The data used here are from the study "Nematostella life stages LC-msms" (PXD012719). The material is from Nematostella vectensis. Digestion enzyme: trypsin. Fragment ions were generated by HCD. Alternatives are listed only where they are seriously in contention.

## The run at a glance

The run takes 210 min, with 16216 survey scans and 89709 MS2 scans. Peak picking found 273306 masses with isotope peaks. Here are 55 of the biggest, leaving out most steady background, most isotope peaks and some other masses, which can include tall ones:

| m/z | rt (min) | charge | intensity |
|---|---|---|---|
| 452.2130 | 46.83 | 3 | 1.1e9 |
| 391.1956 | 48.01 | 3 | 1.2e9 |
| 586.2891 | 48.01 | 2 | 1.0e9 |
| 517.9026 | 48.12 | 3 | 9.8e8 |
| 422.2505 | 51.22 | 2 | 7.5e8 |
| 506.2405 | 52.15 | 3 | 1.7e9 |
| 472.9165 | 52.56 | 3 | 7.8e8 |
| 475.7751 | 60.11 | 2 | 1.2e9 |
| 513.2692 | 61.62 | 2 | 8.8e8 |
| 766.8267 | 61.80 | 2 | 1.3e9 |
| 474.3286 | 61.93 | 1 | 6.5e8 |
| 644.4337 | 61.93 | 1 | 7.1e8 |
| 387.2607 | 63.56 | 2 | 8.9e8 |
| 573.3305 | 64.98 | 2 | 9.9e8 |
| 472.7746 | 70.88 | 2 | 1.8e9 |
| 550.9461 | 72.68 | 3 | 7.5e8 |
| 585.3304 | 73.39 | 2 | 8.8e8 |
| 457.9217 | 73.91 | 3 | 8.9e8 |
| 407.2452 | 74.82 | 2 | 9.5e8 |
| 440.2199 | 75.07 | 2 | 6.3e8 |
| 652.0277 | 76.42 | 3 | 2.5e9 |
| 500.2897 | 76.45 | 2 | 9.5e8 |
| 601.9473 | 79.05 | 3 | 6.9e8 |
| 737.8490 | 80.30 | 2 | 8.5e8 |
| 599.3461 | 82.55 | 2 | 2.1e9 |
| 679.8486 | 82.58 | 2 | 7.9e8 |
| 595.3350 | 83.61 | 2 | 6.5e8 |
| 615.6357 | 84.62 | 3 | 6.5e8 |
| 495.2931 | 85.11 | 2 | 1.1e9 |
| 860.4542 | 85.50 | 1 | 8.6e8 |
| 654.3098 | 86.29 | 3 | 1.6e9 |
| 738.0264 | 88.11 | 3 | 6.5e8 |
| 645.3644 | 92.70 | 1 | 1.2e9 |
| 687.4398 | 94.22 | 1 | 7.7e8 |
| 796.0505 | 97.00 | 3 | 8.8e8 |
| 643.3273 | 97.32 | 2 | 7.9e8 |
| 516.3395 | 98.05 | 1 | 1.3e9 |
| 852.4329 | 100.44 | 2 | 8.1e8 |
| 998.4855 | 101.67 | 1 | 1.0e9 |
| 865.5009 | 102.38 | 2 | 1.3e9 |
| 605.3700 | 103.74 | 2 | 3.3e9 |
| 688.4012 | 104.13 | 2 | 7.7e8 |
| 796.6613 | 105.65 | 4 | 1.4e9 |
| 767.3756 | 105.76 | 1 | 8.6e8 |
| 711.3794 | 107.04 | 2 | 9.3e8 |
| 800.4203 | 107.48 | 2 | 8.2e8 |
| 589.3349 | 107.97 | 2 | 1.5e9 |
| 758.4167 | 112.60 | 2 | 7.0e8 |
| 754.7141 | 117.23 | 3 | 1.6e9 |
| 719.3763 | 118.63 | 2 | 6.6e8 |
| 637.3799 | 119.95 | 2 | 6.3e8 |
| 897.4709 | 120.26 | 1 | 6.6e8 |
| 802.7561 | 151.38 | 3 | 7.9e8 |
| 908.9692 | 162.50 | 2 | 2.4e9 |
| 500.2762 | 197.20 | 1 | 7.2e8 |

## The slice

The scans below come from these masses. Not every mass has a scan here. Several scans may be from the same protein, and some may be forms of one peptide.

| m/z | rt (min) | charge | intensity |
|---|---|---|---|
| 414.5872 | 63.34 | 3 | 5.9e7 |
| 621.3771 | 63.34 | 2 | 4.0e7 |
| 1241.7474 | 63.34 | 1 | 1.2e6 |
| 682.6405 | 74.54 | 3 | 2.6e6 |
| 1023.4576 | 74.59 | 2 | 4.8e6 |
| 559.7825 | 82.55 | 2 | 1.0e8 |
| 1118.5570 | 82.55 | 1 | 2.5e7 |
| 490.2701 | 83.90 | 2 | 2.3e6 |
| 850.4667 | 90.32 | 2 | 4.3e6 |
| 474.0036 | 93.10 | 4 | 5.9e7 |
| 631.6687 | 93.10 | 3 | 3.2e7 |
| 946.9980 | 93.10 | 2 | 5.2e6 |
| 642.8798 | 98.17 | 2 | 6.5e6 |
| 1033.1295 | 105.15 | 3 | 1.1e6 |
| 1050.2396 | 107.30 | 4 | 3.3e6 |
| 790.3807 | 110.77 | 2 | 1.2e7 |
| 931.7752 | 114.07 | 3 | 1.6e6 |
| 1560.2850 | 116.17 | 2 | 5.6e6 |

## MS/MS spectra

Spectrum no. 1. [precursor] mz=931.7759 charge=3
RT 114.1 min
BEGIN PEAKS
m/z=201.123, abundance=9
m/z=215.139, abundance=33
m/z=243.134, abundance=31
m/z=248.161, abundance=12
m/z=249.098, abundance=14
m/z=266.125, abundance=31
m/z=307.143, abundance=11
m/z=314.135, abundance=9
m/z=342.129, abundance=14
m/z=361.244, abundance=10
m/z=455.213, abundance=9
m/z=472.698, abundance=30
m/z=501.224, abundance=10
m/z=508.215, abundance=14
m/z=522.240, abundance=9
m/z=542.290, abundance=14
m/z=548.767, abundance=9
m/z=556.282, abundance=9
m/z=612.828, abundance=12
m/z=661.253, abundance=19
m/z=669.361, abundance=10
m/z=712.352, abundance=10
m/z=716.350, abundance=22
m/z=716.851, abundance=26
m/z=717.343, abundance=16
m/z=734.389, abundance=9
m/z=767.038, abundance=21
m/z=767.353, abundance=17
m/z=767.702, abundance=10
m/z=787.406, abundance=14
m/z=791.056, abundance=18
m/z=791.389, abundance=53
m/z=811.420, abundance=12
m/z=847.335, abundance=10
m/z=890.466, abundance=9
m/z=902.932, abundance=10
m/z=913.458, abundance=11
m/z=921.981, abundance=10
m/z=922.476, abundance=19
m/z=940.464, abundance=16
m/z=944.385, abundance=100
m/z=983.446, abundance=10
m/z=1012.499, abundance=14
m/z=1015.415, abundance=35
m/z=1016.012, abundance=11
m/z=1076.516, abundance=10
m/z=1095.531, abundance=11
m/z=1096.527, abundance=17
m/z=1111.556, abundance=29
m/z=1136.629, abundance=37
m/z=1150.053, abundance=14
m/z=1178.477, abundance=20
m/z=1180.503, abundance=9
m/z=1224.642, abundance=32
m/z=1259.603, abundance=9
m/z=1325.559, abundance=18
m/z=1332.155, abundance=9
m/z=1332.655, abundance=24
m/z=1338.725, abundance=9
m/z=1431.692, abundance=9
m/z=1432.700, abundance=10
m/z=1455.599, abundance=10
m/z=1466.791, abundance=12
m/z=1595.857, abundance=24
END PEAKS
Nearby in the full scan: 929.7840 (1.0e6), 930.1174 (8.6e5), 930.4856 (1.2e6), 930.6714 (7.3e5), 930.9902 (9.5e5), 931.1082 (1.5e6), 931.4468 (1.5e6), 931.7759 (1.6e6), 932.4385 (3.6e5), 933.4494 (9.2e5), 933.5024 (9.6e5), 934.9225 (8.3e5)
Labelled peaks:
* 307.14 = y2
* 501.22 = y4
* 661.25 = y5
* 847.34 = y6
* 944.39 = y7
* 472.70 = y7++
* 1015.42 = y8
* 508.22 = y8++
* 1178.48 = y9
* 1325.56 = y10
* 243.13 = b2
* 1012.50 = b9
* 1111.56 = b10
* 556.28 = b10++
* 1224.64 = b11
* 612.83 = b11++
* 669.36 = b12++
* 1466.79 = b13
* 1595.86 = b14-H2O
* 215.14 = a2
* 314.14 = internal DPT
Leading candidate: EIVNDPTKDVLIEFYAPWC[Carbamidomethyl]GHC[Carbamidomethyl]K picked at isotope +2 - near certain, 98%

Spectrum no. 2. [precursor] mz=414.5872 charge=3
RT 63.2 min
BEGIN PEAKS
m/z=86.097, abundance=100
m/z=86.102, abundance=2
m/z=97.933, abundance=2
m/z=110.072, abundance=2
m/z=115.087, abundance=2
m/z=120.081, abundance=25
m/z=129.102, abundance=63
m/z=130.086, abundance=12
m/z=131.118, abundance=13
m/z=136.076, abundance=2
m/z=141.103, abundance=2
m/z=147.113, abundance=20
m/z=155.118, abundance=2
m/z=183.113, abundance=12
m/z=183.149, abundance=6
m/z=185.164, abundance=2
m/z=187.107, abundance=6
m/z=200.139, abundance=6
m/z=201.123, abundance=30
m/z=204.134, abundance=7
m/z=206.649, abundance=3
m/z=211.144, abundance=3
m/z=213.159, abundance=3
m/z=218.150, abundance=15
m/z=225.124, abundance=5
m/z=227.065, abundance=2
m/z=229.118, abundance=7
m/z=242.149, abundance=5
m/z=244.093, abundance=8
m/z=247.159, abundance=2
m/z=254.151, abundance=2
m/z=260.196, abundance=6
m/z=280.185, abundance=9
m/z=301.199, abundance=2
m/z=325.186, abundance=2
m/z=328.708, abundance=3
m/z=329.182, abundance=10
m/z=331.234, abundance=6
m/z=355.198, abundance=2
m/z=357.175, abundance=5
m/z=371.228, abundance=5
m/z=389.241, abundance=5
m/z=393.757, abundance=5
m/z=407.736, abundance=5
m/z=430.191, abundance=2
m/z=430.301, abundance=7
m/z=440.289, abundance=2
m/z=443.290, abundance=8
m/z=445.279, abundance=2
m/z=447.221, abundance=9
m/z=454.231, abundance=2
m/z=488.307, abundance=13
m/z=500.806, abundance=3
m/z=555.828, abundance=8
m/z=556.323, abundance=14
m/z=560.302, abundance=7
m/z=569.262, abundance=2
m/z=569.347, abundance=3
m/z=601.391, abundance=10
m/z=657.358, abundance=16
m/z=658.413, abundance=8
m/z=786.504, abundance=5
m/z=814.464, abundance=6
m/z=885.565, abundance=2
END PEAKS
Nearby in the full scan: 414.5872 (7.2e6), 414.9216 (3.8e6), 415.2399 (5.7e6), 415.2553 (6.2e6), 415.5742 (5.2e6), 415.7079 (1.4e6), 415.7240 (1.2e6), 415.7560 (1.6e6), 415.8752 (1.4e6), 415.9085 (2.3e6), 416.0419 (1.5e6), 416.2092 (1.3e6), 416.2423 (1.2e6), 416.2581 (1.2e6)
Labelled peaks:
* 147.11 = y1
* 218.15 = y2
* 331.23 = y3
* 430.30 = y4
* 658.41 = y6
* 786.50 = y7
* 393.76 = y7++
* 885.57 = y8
* 443.29 = y8++
* 500.81 = y9++
* 242.15 = b2
* 357.18 = b3
* 129.10 = y1-H2O
* 130.09 = y1-NH3
* 200.14 = y2-H2O
* 201.12 = y2-NH3
* 555.83 = y10-H2O++
* 556.32 = y10-NH3++
* 225.12 = b2-NH3
* 329.18 = a3
* 185.16 = internal IV-CO
* 213.16 = internal IV
* 229.12 = internal DI
* 244.09 = internal QD
* 86.10 = imm(L/I)
Leading candidate: LQDVKDIVIAK - near certain, 99%

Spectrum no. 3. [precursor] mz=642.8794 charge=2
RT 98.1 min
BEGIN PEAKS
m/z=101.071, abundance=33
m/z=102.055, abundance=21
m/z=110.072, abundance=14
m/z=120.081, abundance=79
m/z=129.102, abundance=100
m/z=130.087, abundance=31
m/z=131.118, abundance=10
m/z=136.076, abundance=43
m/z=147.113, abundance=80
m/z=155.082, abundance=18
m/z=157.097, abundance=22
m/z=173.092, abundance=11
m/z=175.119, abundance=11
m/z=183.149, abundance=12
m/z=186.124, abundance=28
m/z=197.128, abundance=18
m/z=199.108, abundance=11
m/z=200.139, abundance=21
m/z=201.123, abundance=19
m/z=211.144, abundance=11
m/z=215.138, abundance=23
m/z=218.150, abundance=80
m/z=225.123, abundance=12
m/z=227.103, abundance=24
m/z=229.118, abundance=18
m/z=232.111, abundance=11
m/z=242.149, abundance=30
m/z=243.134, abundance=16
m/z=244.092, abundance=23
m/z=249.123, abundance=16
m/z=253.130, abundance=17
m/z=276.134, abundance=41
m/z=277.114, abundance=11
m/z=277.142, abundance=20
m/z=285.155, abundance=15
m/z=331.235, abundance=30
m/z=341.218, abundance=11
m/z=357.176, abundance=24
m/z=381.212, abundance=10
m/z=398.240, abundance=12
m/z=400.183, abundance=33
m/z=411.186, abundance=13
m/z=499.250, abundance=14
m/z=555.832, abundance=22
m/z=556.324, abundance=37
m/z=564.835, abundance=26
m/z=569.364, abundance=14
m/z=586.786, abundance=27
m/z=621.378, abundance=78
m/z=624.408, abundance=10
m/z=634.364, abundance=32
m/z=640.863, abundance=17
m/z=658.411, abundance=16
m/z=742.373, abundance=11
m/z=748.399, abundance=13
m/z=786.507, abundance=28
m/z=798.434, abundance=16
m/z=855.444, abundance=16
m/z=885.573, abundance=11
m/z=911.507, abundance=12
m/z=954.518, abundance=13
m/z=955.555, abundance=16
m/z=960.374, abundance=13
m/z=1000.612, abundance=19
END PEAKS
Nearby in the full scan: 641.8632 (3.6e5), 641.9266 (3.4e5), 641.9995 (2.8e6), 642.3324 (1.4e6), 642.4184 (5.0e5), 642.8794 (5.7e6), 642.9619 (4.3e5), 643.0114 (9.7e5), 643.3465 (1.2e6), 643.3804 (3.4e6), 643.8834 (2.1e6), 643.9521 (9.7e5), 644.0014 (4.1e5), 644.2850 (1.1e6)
Relative to scan 2, this peptide measures about 43.00 Da heavier. The peaks in common include that scan's y1, y2, y3, y6, y7 and y8. Moved by the same mass: that scan's b2 to 285.16, b3 to 400.18.
Labelled peaks:
* 147.11 = y1
* 218.15 = y2
* 331.24 = y3
* 658.41 = y6
* 786.51 = y7
* 885.57 = y8
* 1000.61 = y9
* 564.84 = y10++
* 157.10 = b1
* 285.16 = b2
* 400.18 = b3
* 499.25 = b4
* 742.37 = b6
* 954.52 = b8
* 130.09 = y1-NH3
* 200.14 = y2-H2O
* 201.12 = y2-NH3
* 555.83 = y10-H2O++
* 556.32 = y10-NH3++
* 129.10 = a1
* 634.36 = precursor-NH3++
* 229.12 = internal DI
* 244.09 = internal QD
* 101.07 = imm(Q)
Leading candidate: [Carbamyl]-LQDVKDIVIAK - very likely, 90%

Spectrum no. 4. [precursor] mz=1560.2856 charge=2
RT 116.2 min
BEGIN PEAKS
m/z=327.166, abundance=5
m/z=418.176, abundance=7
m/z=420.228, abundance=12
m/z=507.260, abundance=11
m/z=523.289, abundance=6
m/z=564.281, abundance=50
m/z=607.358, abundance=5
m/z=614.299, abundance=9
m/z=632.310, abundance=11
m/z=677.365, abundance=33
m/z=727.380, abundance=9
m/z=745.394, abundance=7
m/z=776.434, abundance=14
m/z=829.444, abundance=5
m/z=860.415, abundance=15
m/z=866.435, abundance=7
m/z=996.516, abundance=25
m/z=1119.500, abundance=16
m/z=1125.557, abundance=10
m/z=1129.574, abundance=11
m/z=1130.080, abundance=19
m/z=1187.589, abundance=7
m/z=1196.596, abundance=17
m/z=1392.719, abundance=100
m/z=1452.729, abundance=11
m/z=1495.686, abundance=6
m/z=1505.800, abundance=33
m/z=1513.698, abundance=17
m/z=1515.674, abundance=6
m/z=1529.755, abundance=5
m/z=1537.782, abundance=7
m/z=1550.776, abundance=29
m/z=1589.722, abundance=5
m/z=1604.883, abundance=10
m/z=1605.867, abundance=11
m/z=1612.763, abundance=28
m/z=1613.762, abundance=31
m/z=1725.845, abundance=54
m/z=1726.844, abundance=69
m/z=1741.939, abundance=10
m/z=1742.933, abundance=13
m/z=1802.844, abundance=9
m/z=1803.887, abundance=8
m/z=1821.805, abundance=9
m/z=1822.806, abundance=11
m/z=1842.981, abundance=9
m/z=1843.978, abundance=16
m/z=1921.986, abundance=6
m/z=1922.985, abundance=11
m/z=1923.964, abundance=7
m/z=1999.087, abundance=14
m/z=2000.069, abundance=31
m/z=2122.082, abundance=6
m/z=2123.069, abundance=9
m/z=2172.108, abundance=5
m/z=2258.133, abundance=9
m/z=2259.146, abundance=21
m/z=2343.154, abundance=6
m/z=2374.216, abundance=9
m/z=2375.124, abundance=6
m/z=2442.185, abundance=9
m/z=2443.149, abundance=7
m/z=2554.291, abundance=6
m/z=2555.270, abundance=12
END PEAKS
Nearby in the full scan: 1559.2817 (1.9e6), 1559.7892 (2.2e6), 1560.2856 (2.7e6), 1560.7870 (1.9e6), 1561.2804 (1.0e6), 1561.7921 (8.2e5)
Labelled peaks: no ion series assigned
Leading candidate: not identified

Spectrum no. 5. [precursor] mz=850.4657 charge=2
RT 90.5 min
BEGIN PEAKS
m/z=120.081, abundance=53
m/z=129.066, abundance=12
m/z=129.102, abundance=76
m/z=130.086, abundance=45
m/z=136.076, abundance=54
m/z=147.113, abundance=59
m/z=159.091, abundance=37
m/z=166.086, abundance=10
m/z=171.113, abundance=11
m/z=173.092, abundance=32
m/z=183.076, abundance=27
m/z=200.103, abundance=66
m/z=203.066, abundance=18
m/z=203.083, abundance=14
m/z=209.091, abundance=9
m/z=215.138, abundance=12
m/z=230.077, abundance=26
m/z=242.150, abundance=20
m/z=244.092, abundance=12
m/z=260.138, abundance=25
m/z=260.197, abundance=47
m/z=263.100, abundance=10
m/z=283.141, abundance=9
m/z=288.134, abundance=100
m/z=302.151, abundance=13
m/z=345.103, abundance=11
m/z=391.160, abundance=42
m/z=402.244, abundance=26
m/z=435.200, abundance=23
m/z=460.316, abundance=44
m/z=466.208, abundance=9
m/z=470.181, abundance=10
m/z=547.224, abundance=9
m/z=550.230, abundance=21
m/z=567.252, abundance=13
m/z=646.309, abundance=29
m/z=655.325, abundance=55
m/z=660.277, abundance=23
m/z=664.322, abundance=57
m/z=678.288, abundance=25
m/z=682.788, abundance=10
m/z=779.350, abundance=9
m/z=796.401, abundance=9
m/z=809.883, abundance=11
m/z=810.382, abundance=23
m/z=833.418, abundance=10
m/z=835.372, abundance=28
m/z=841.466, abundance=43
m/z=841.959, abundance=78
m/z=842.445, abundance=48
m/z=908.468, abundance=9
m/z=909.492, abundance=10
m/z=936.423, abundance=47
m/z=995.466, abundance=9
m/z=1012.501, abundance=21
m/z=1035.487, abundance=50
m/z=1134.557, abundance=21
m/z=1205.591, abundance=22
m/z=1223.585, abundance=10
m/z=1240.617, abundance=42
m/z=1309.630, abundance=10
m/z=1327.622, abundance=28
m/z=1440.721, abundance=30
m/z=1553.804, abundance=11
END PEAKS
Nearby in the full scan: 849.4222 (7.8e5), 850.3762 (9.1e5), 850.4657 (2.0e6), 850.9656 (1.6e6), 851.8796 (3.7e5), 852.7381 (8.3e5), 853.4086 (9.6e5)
Labelled peaks:
* 147.11 = y1
* 260.20 = y2
* 460.32 = y4
* 242.15 = b2
* 1012.50 = b9
* 1240.62 = b11
* 664.32 = b12++
* 1440.72 = b13
* 1553.80 = b14
* 129.10 = y1-H2O
* 130.09 = y1-NH3
* 995.47 = b9-NH3
* 1223.59 = b11-NH3
* 1309.63 = b12-H2O
* 655.33 = b12-H2O++
* 841.47 = precursor-H2O++
* 841.96 = precursor-NH3++
Leading candidate: QLAIRGDEELDSLIK - very likely, 85%; alternatively anything else - long shot, 15%

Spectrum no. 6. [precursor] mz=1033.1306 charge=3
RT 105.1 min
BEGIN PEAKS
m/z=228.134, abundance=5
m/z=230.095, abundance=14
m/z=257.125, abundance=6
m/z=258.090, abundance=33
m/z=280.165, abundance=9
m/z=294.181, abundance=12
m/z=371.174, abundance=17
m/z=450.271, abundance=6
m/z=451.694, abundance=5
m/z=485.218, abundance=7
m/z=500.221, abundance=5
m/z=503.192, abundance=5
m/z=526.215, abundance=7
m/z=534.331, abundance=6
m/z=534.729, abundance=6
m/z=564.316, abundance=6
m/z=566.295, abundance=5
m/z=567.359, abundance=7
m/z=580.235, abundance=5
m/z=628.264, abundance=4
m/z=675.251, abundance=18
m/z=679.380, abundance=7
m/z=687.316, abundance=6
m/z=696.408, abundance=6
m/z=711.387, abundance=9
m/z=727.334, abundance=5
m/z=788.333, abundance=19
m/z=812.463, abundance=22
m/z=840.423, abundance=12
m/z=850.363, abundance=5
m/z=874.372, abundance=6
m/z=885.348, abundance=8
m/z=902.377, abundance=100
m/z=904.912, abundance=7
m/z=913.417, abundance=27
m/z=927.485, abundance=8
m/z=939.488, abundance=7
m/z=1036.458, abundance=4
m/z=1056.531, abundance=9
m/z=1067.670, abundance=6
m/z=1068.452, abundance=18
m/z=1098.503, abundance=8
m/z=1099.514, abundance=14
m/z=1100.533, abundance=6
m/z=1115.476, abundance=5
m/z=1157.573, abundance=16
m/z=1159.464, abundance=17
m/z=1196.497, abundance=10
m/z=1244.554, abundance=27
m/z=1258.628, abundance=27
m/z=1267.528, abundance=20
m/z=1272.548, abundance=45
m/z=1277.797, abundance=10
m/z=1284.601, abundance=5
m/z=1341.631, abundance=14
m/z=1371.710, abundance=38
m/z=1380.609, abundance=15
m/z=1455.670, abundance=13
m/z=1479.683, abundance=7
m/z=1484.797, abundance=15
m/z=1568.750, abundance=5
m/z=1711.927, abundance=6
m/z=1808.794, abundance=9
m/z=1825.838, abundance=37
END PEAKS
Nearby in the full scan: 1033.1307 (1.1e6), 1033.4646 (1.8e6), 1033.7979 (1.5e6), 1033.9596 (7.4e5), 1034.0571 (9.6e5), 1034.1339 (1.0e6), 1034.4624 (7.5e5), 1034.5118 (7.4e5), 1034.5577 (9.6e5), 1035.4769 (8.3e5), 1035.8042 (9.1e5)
Labelled peaks:
* 294.18 = y2
* 450.27 = y4
* 564.32 = y5
* 711.39 = y6
* 840.42 = y7
* 939.49 = y8
* 1099.51 = y9
* 1284.60 = y11
* 1341.63 = y12
* 1455.67 = y13
* 1568.75 = y14
* 1825.84 = y16
* 913.42 = y16++
* 1098.50 = y19++
* 675.25 = b5
* 788.33 = b6
* 902.38 = b7
* 451.69 = b7++
* 500.22 = b8++
* 1159.46 = b9
* 580.24 = b9++
* 1272.55 = b10
* 1267.53 = b21++
* 1808.79 = y16-NH3
* 904.91 = y16-NH3++
* 885.35 = b7-NH3
* 628.26 = b10-NH3++
* 1244.55 = a10
* 228.13 = internal LN
* 230.10 = internal PC[Carbamidomethyl]-CO
* 258.09 = internal PC[Carbamidomethyl]
* 371.17 = internal PC[Carbamidomethyl]I
* 485.22 = internal LNPC[Carbamidomethyl]
Leading candidate: RC[Carbamidomethyl]ENDLNPC[Carbamidomethyl]IPC[Carbamidomethyl]LNGGQC[Carbamidomethyl]VEFNGVFK - near certain, 99%

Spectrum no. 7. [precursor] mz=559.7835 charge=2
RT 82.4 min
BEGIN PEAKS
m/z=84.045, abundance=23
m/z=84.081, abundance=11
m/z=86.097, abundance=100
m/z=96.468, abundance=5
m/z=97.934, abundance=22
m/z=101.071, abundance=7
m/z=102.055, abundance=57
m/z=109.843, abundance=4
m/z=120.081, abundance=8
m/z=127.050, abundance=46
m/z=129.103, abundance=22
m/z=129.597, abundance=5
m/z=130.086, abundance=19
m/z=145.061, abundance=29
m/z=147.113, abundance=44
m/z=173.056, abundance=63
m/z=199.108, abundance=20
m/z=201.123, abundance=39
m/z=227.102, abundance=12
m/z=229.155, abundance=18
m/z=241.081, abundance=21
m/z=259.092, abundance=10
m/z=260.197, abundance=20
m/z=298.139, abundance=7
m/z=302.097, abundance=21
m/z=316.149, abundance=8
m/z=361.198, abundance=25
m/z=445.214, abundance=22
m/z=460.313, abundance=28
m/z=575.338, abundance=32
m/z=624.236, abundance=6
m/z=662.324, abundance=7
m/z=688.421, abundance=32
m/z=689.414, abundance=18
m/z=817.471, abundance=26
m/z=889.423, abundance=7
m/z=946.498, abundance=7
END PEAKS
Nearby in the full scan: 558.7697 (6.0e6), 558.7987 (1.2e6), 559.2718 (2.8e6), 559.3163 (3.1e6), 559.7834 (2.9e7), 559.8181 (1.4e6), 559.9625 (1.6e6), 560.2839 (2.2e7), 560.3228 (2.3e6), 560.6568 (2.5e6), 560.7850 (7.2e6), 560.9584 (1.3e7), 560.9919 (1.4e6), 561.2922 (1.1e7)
Relative to scan 5, the neutral mass is about 581.36 Da lighter. Recurring here: that scan's y1, y2 and y4.
Labelled peaks:
* 147.11 = y1
* 260.20 = y2
* 460.31 = y4
* 575.34 = y5
* 688.42 = y6
* 817.47 = y7
* 946.50 = y8
* 173.06 = b2
* 302.10 = b3
* 129.10 = y1-H2O
* 130.09 = y1-NH3
* 145.06 = a2
* 201.12 = internal SL
* 241.08 = internal EE-H2O
* 259.09 = internal EE
* 298.14 = internal LDS-H2O
* 316.15 = internal LDS
* 84.05 = imm(E-H2O)
* 84.08 = imm(K-NH3)
* 86.10 = imm(L/I)
* 102.06 = imm(E)
Leading candidate: GDEELDSLIK - near certain, 99%

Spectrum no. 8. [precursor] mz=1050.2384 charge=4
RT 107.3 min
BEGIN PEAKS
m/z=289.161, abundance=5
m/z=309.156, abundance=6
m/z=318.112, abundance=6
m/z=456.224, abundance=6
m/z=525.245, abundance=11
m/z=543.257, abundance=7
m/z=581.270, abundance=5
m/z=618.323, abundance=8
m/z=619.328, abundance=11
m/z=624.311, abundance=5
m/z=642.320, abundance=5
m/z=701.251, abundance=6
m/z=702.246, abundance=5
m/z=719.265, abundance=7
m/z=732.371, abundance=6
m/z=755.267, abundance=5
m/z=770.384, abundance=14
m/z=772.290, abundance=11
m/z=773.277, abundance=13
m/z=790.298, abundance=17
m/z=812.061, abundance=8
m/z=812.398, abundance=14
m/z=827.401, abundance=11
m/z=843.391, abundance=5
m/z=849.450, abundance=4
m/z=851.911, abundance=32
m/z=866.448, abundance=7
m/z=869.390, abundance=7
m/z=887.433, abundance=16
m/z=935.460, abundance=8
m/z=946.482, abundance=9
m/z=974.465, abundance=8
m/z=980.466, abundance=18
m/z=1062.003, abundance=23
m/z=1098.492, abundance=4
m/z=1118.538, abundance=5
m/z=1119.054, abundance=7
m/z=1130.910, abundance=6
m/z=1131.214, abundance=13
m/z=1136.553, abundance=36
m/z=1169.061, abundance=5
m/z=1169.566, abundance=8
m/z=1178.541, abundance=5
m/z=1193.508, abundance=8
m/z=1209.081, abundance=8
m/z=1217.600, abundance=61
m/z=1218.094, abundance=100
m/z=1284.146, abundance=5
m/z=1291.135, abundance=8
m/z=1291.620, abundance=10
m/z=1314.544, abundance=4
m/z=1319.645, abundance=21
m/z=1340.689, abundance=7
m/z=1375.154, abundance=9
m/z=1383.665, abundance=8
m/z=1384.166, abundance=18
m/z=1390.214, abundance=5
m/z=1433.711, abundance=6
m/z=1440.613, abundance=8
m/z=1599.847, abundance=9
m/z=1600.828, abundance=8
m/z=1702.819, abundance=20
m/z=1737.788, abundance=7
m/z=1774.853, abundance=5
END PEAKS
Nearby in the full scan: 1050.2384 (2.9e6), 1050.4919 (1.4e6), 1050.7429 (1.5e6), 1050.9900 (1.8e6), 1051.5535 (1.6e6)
Labelled peaks:
* 289.16 = y3
* 581.27 = y5
* 935.46 = y8
* 525.25 = y9++
* 1178.54 = y10
* 1702.82 = y15
* 851.91 = y15++
* 887.43 = y16++
* 980.47 = y17++
* 1062.00 = y18++
* 1118.54 = y19++
* 1169.06 = y20++
* 1217.60 = y21++
* 812.06 = y21+++
* 1291.14 = y22++
* 1319.65 = y23++
* 1383.67 = y24++
* 1136.55 = y30+++
* 318.11 = b3
* 719.27 = b7
* 790.30 = b8
* 843.39 = y15-NH3++
* 1209.08 = y21-NH3++
* 1375.15 = y24-NH3++
* 701.25 = b7-H2O
* 702.25 = b7-NH3
* 772.29 = b8-H2O
* 773.28 = b8-NH3
* 1314.54 = b13-H2O
* 309.16 = internal PPN
* 456.22 = internal PPNF
* 543.26 = internal PPNFS
* 642.32 = internal PPNFSV
* 732.37 = internal PTIYWA
* 812.40 = y21+++ iso1
* 1169.57 = y20++ iso1
* 1218.09 = y21++ iso1
* 1384.17 = y24++ iso1
Leading candidate: MDATANDAPPNFSVQGFPTIYWAPANNKENPEKYEGGR picked at isotope +1 - toss-up, 60%; alternatively MDATANDAPPNFSVQ[Deamidated]GFPTIYWAPANNKENPEKYEGGR - long shot, 25%; alternatively anything else - long shot, 15%
A deamidated peptide is hard to tell from a heavier isotope of the unmodified one.

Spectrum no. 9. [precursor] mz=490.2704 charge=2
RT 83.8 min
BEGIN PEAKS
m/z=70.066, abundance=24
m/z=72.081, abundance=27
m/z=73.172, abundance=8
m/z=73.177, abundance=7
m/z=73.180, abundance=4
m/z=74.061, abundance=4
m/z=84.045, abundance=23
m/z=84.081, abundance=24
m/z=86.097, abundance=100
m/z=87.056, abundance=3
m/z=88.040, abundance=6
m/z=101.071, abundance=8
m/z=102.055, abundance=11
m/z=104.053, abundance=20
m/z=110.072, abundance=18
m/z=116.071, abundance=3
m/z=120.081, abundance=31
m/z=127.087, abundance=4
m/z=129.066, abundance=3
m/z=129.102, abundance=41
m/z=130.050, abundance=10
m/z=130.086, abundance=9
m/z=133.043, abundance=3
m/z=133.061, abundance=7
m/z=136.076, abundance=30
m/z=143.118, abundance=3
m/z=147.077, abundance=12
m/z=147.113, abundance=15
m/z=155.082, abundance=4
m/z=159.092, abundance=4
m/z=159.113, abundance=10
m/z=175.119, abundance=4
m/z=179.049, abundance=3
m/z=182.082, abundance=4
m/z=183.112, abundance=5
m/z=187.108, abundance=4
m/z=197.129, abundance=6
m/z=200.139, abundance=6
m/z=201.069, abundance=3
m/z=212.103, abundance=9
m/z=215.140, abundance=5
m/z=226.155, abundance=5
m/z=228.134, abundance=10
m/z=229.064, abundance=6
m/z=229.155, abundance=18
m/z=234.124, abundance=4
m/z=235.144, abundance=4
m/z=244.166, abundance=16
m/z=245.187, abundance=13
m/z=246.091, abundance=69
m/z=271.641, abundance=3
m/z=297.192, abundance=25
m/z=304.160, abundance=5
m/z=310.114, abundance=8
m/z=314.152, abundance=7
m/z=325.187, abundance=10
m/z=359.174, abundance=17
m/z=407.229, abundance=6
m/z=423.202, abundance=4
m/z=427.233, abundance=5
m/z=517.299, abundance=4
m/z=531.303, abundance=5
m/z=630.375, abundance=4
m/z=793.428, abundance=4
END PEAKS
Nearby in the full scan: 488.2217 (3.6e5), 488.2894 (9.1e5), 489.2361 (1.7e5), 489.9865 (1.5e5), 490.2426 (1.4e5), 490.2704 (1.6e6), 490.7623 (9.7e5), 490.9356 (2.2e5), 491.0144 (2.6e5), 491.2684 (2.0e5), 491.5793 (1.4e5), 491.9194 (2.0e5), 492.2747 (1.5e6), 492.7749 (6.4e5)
Labelled peaks:
* 175.12 = y1
* 531.30 = y4
* 630.38 = y5
* 793.43 = y6
* 187.11 = b2
* 159.11 = a2
* 72.08 = imm(V)
* 86.10 = imm(L/I)
* 136.08 = imm(Y)
* 159.09 = imm(W)
Leading candidate: SVYVWIGR - toss-up, 45%; alternatively anything else - toss-up, 55%

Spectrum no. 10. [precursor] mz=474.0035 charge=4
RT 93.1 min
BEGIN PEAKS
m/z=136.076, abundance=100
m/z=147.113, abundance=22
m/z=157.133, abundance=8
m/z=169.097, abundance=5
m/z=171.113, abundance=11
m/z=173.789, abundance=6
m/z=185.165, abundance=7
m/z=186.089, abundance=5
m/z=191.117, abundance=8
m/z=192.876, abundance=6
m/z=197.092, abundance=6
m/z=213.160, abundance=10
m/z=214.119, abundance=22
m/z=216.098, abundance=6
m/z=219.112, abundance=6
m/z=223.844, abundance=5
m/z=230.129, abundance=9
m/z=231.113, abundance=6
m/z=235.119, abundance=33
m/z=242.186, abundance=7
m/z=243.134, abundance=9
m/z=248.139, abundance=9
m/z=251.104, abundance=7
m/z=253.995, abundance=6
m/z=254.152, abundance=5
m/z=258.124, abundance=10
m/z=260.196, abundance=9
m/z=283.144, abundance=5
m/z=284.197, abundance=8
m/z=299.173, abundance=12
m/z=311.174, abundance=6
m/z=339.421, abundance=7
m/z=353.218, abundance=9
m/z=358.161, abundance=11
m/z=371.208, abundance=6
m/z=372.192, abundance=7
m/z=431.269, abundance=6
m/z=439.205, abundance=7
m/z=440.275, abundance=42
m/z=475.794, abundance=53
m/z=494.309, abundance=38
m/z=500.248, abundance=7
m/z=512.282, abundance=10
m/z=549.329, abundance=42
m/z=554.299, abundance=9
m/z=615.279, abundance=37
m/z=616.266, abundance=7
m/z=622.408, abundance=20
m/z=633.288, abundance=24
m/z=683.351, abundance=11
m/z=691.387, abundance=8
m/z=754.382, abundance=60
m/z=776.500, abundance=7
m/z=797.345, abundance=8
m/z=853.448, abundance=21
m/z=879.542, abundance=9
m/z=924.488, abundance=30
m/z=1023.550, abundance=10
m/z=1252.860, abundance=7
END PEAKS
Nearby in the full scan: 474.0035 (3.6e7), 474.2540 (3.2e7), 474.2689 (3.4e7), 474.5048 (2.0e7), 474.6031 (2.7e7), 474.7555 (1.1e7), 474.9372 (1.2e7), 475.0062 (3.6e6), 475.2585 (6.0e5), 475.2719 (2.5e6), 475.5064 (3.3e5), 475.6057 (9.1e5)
Labelled peaks:
* 147.11 = y1
* 260.20 = y2
* 494.31 = y4
* 622.41 = y5
* 879.54 = y8
* 440.28 = y8++
* 475.79 = y9++
* 549.33 = y10++
* 633.29 = b5
* 242.19 = y2-H2O
* 431.27 = y8-H2O++
* 258.12 = b2-H2O
* 371.21 = b3-H2O
* 372.19 = b3-NH3
* 500.25 = b4-H2O
* 615.28 = b5-H2O
* 616.27 = b5-NH3
* 248.14 = a2
* 191.12 = internal FA-CO
* 216.10 = internal AGS
* 219.11 = internal FA
* 235.12 = internal PH
* 243.13 = internal LE
* 358.16 = internal LED
* 136.08 = imm(Y)
Leading candidate: QFLEDYFAGSLKPHIK - near certain, 99%

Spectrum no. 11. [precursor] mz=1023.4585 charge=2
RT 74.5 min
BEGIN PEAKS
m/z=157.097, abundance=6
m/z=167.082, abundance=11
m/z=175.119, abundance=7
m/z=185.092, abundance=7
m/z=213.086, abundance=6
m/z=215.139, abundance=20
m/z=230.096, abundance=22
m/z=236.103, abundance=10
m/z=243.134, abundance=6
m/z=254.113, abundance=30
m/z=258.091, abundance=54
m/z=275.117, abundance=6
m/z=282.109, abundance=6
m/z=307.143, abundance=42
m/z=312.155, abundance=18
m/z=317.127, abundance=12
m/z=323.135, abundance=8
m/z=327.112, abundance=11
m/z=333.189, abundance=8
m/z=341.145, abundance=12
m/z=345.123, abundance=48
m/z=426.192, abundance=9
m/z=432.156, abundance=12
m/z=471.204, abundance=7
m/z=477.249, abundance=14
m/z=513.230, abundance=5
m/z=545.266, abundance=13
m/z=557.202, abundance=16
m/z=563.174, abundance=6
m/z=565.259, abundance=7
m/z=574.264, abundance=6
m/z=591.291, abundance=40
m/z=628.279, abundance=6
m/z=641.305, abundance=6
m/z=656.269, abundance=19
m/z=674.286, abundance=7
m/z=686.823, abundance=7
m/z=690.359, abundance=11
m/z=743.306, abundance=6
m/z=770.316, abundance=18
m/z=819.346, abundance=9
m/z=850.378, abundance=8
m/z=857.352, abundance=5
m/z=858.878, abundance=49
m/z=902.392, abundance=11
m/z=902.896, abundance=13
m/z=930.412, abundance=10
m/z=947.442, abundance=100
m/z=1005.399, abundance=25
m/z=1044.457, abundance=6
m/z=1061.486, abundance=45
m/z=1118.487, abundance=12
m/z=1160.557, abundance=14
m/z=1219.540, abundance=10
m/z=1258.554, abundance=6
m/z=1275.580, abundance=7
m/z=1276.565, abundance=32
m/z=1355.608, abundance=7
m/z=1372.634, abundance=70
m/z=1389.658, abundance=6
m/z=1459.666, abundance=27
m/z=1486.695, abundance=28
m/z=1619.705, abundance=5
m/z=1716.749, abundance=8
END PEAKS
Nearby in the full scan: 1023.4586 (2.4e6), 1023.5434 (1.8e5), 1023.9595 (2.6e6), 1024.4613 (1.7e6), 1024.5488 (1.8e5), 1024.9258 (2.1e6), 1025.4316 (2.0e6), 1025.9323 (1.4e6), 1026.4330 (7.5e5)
Labelled peaks:
* 307.14 = y2
* 477.25 = y4
* 591.29 = y5
* 690.36 = y6
* 947.44 = y8
* 1061.49 = y9
* 1160.56 = y10
* 1275.58 = y11
* 1372.63 = y12
* 686.82 = y12++
* 1459.67 = y13
* 1619.71 = y14
* 1716.75 = y15
* 858.88 = y15++
* 902.39 = y16++
* 243.13 = b2
* 674.29 = b6
* 574.26 = y5-NH3
* 930.41 = y8-NH3
* 1044.46 = y9-NH3
* 1258.55 = y11-NH3
* 1355.61 = y12-NH3
* 312.16 = b3-H2O
* 656.27 = b6-H2O
* 215.14 = a2
* 157.10 = internal SP-CO
* 167.08 = internal SP-H2O
* 185.09 = internal SP
* 213.09 = internal PD
* 230.10 = internal PC[Carbamidomethyl]-CO
* 258.09 = internal PC[Carbamidomethyl]
* 327.11 = internal SPC[Carbamidomethyl]-H2O
* 345.12 = internal SPC[Carbamidomethyl]
* 432.16 = internal SPC[Carbamidomethyl]S
* 471.20 = internal VNPC[Carbamidomethyl]
* 557.20 = internal PC[Carbamidomethyl]SPD
* 641.31 = internal PC[Carbamidomethyl]VNGI
* 902.90 = y16++ iso1
Leading candidate: EISPC[Carbamidomethyl]SPDVNPC[Carbamidomethyl]VNGIC[Carbamidomethyl]K - near certain, 99%

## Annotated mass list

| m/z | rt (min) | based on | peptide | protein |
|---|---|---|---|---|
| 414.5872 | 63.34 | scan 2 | LQDVKDIVIAK | Protein disulfide-isomerase (A7SXD7) |
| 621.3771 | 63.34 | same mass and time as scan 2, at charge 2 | LQDVKDIVIAK | Protein disulfide-isomerase (A7SXD7) |
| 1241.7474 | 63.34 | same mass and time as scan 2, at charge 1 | LQDVKDIVIAK | Protein disulfide-isomerase (A7SXD7) |
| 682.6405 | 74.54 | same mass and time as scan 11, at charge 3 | EISPC[Carbamidomethyl]SPDVNPC[Carbamidomethyl]VNGIC[Carbamidomethyl]K | EGF-like domain-containing protein (A7SX74) |
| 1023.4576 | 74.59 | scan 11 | EISPC[Carbamidomethyl]SPDVNPC[Carbamidomethyl]VNGIC[Carbamidomethyl]K | EGF-like domain-containing protein (A7SX74) |
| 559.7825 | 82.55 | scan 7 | GDEELDSLIK | Histone H2A (A7RQH8) |
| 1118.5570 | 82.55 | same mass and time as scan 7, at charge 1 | GDEELDSLIK | Histone H2A (A7RQH8) |
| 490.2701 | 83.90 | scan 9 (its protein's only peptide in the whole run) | SVYVWIGR (only a guess) | Gelsolin-like domain-containing protein (A7T2N1), if the peptide is right (rests on one peptide) |
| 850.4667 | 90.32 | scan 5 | QLAIRGDEELDSLIK | Histone H2A (A7RQH8) |
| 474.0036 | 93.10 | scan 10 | QFLEDYFAGSLKPHIK | Protein disulfide-isomerase (A7SXD7) |
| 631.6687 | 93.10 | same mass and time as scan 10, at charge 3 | QFLEDYFAGSLKPHIK | Protein disulfide-isomerase (A7SXD7) |
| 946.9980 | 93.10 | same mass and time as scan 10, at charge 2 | QFLEDYFAGSLKPHIK | Protein disulfide-isomerase (A7SXD7) |
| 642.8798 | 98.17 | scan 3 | [Carbamyl]-LQDVKDIVIAK | Protein disulfide-isomerase (A7SXD7) |
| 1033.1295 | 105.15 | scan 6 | RC[Carbamidomethyl]ENDLNPC[Carbamidomethyl]IPC[Carbamidomethyl]LNGGQC[Carbamidomethyl]VEFNGVFK | EGF-like domain-containing protein (A7SX74) |
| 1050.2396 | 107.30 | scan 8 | MDATANDAPPNFSVQGFPTIYWAPANNKENPEKYEGGR picked at isotope +1 (uncertain) | Protein disulfide-isomerase (A7SXD7) |
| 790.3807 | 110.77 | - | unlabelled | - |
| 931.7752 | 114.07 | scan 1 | EIVNDPTKDVLIEFYAPWC[Carbamidomethyl]GHC[Carbamidomethyl]K picked at isotope +2 | Protein disulfide-isomerase (A7SXD7) |
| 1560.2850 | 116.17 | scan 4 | unlabelled | - |

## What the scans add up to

- Scans 1, 2, 3, 8 and 10: 4 peptides of Protein disulfide-isomerase (NEMVEDRAFT_v1g218982, A7SXD7). These scans cover residues 336-351, 373-395 and 408-456 of its 487 residues.
- Scans 5 and 7: 2 peptides of Histone H2A (NEMVEDRAFT_v1g180812, A7RQH8). These scans cover residues 87-101 of its 127 residues.
- Scans 6 and 11: 2 peptides of EGF-like domain-containing protein (NEMVEDRAFT_v1g136382, A7SX74). These scans cover residues 76-93 and 151-176 of its 283 residues.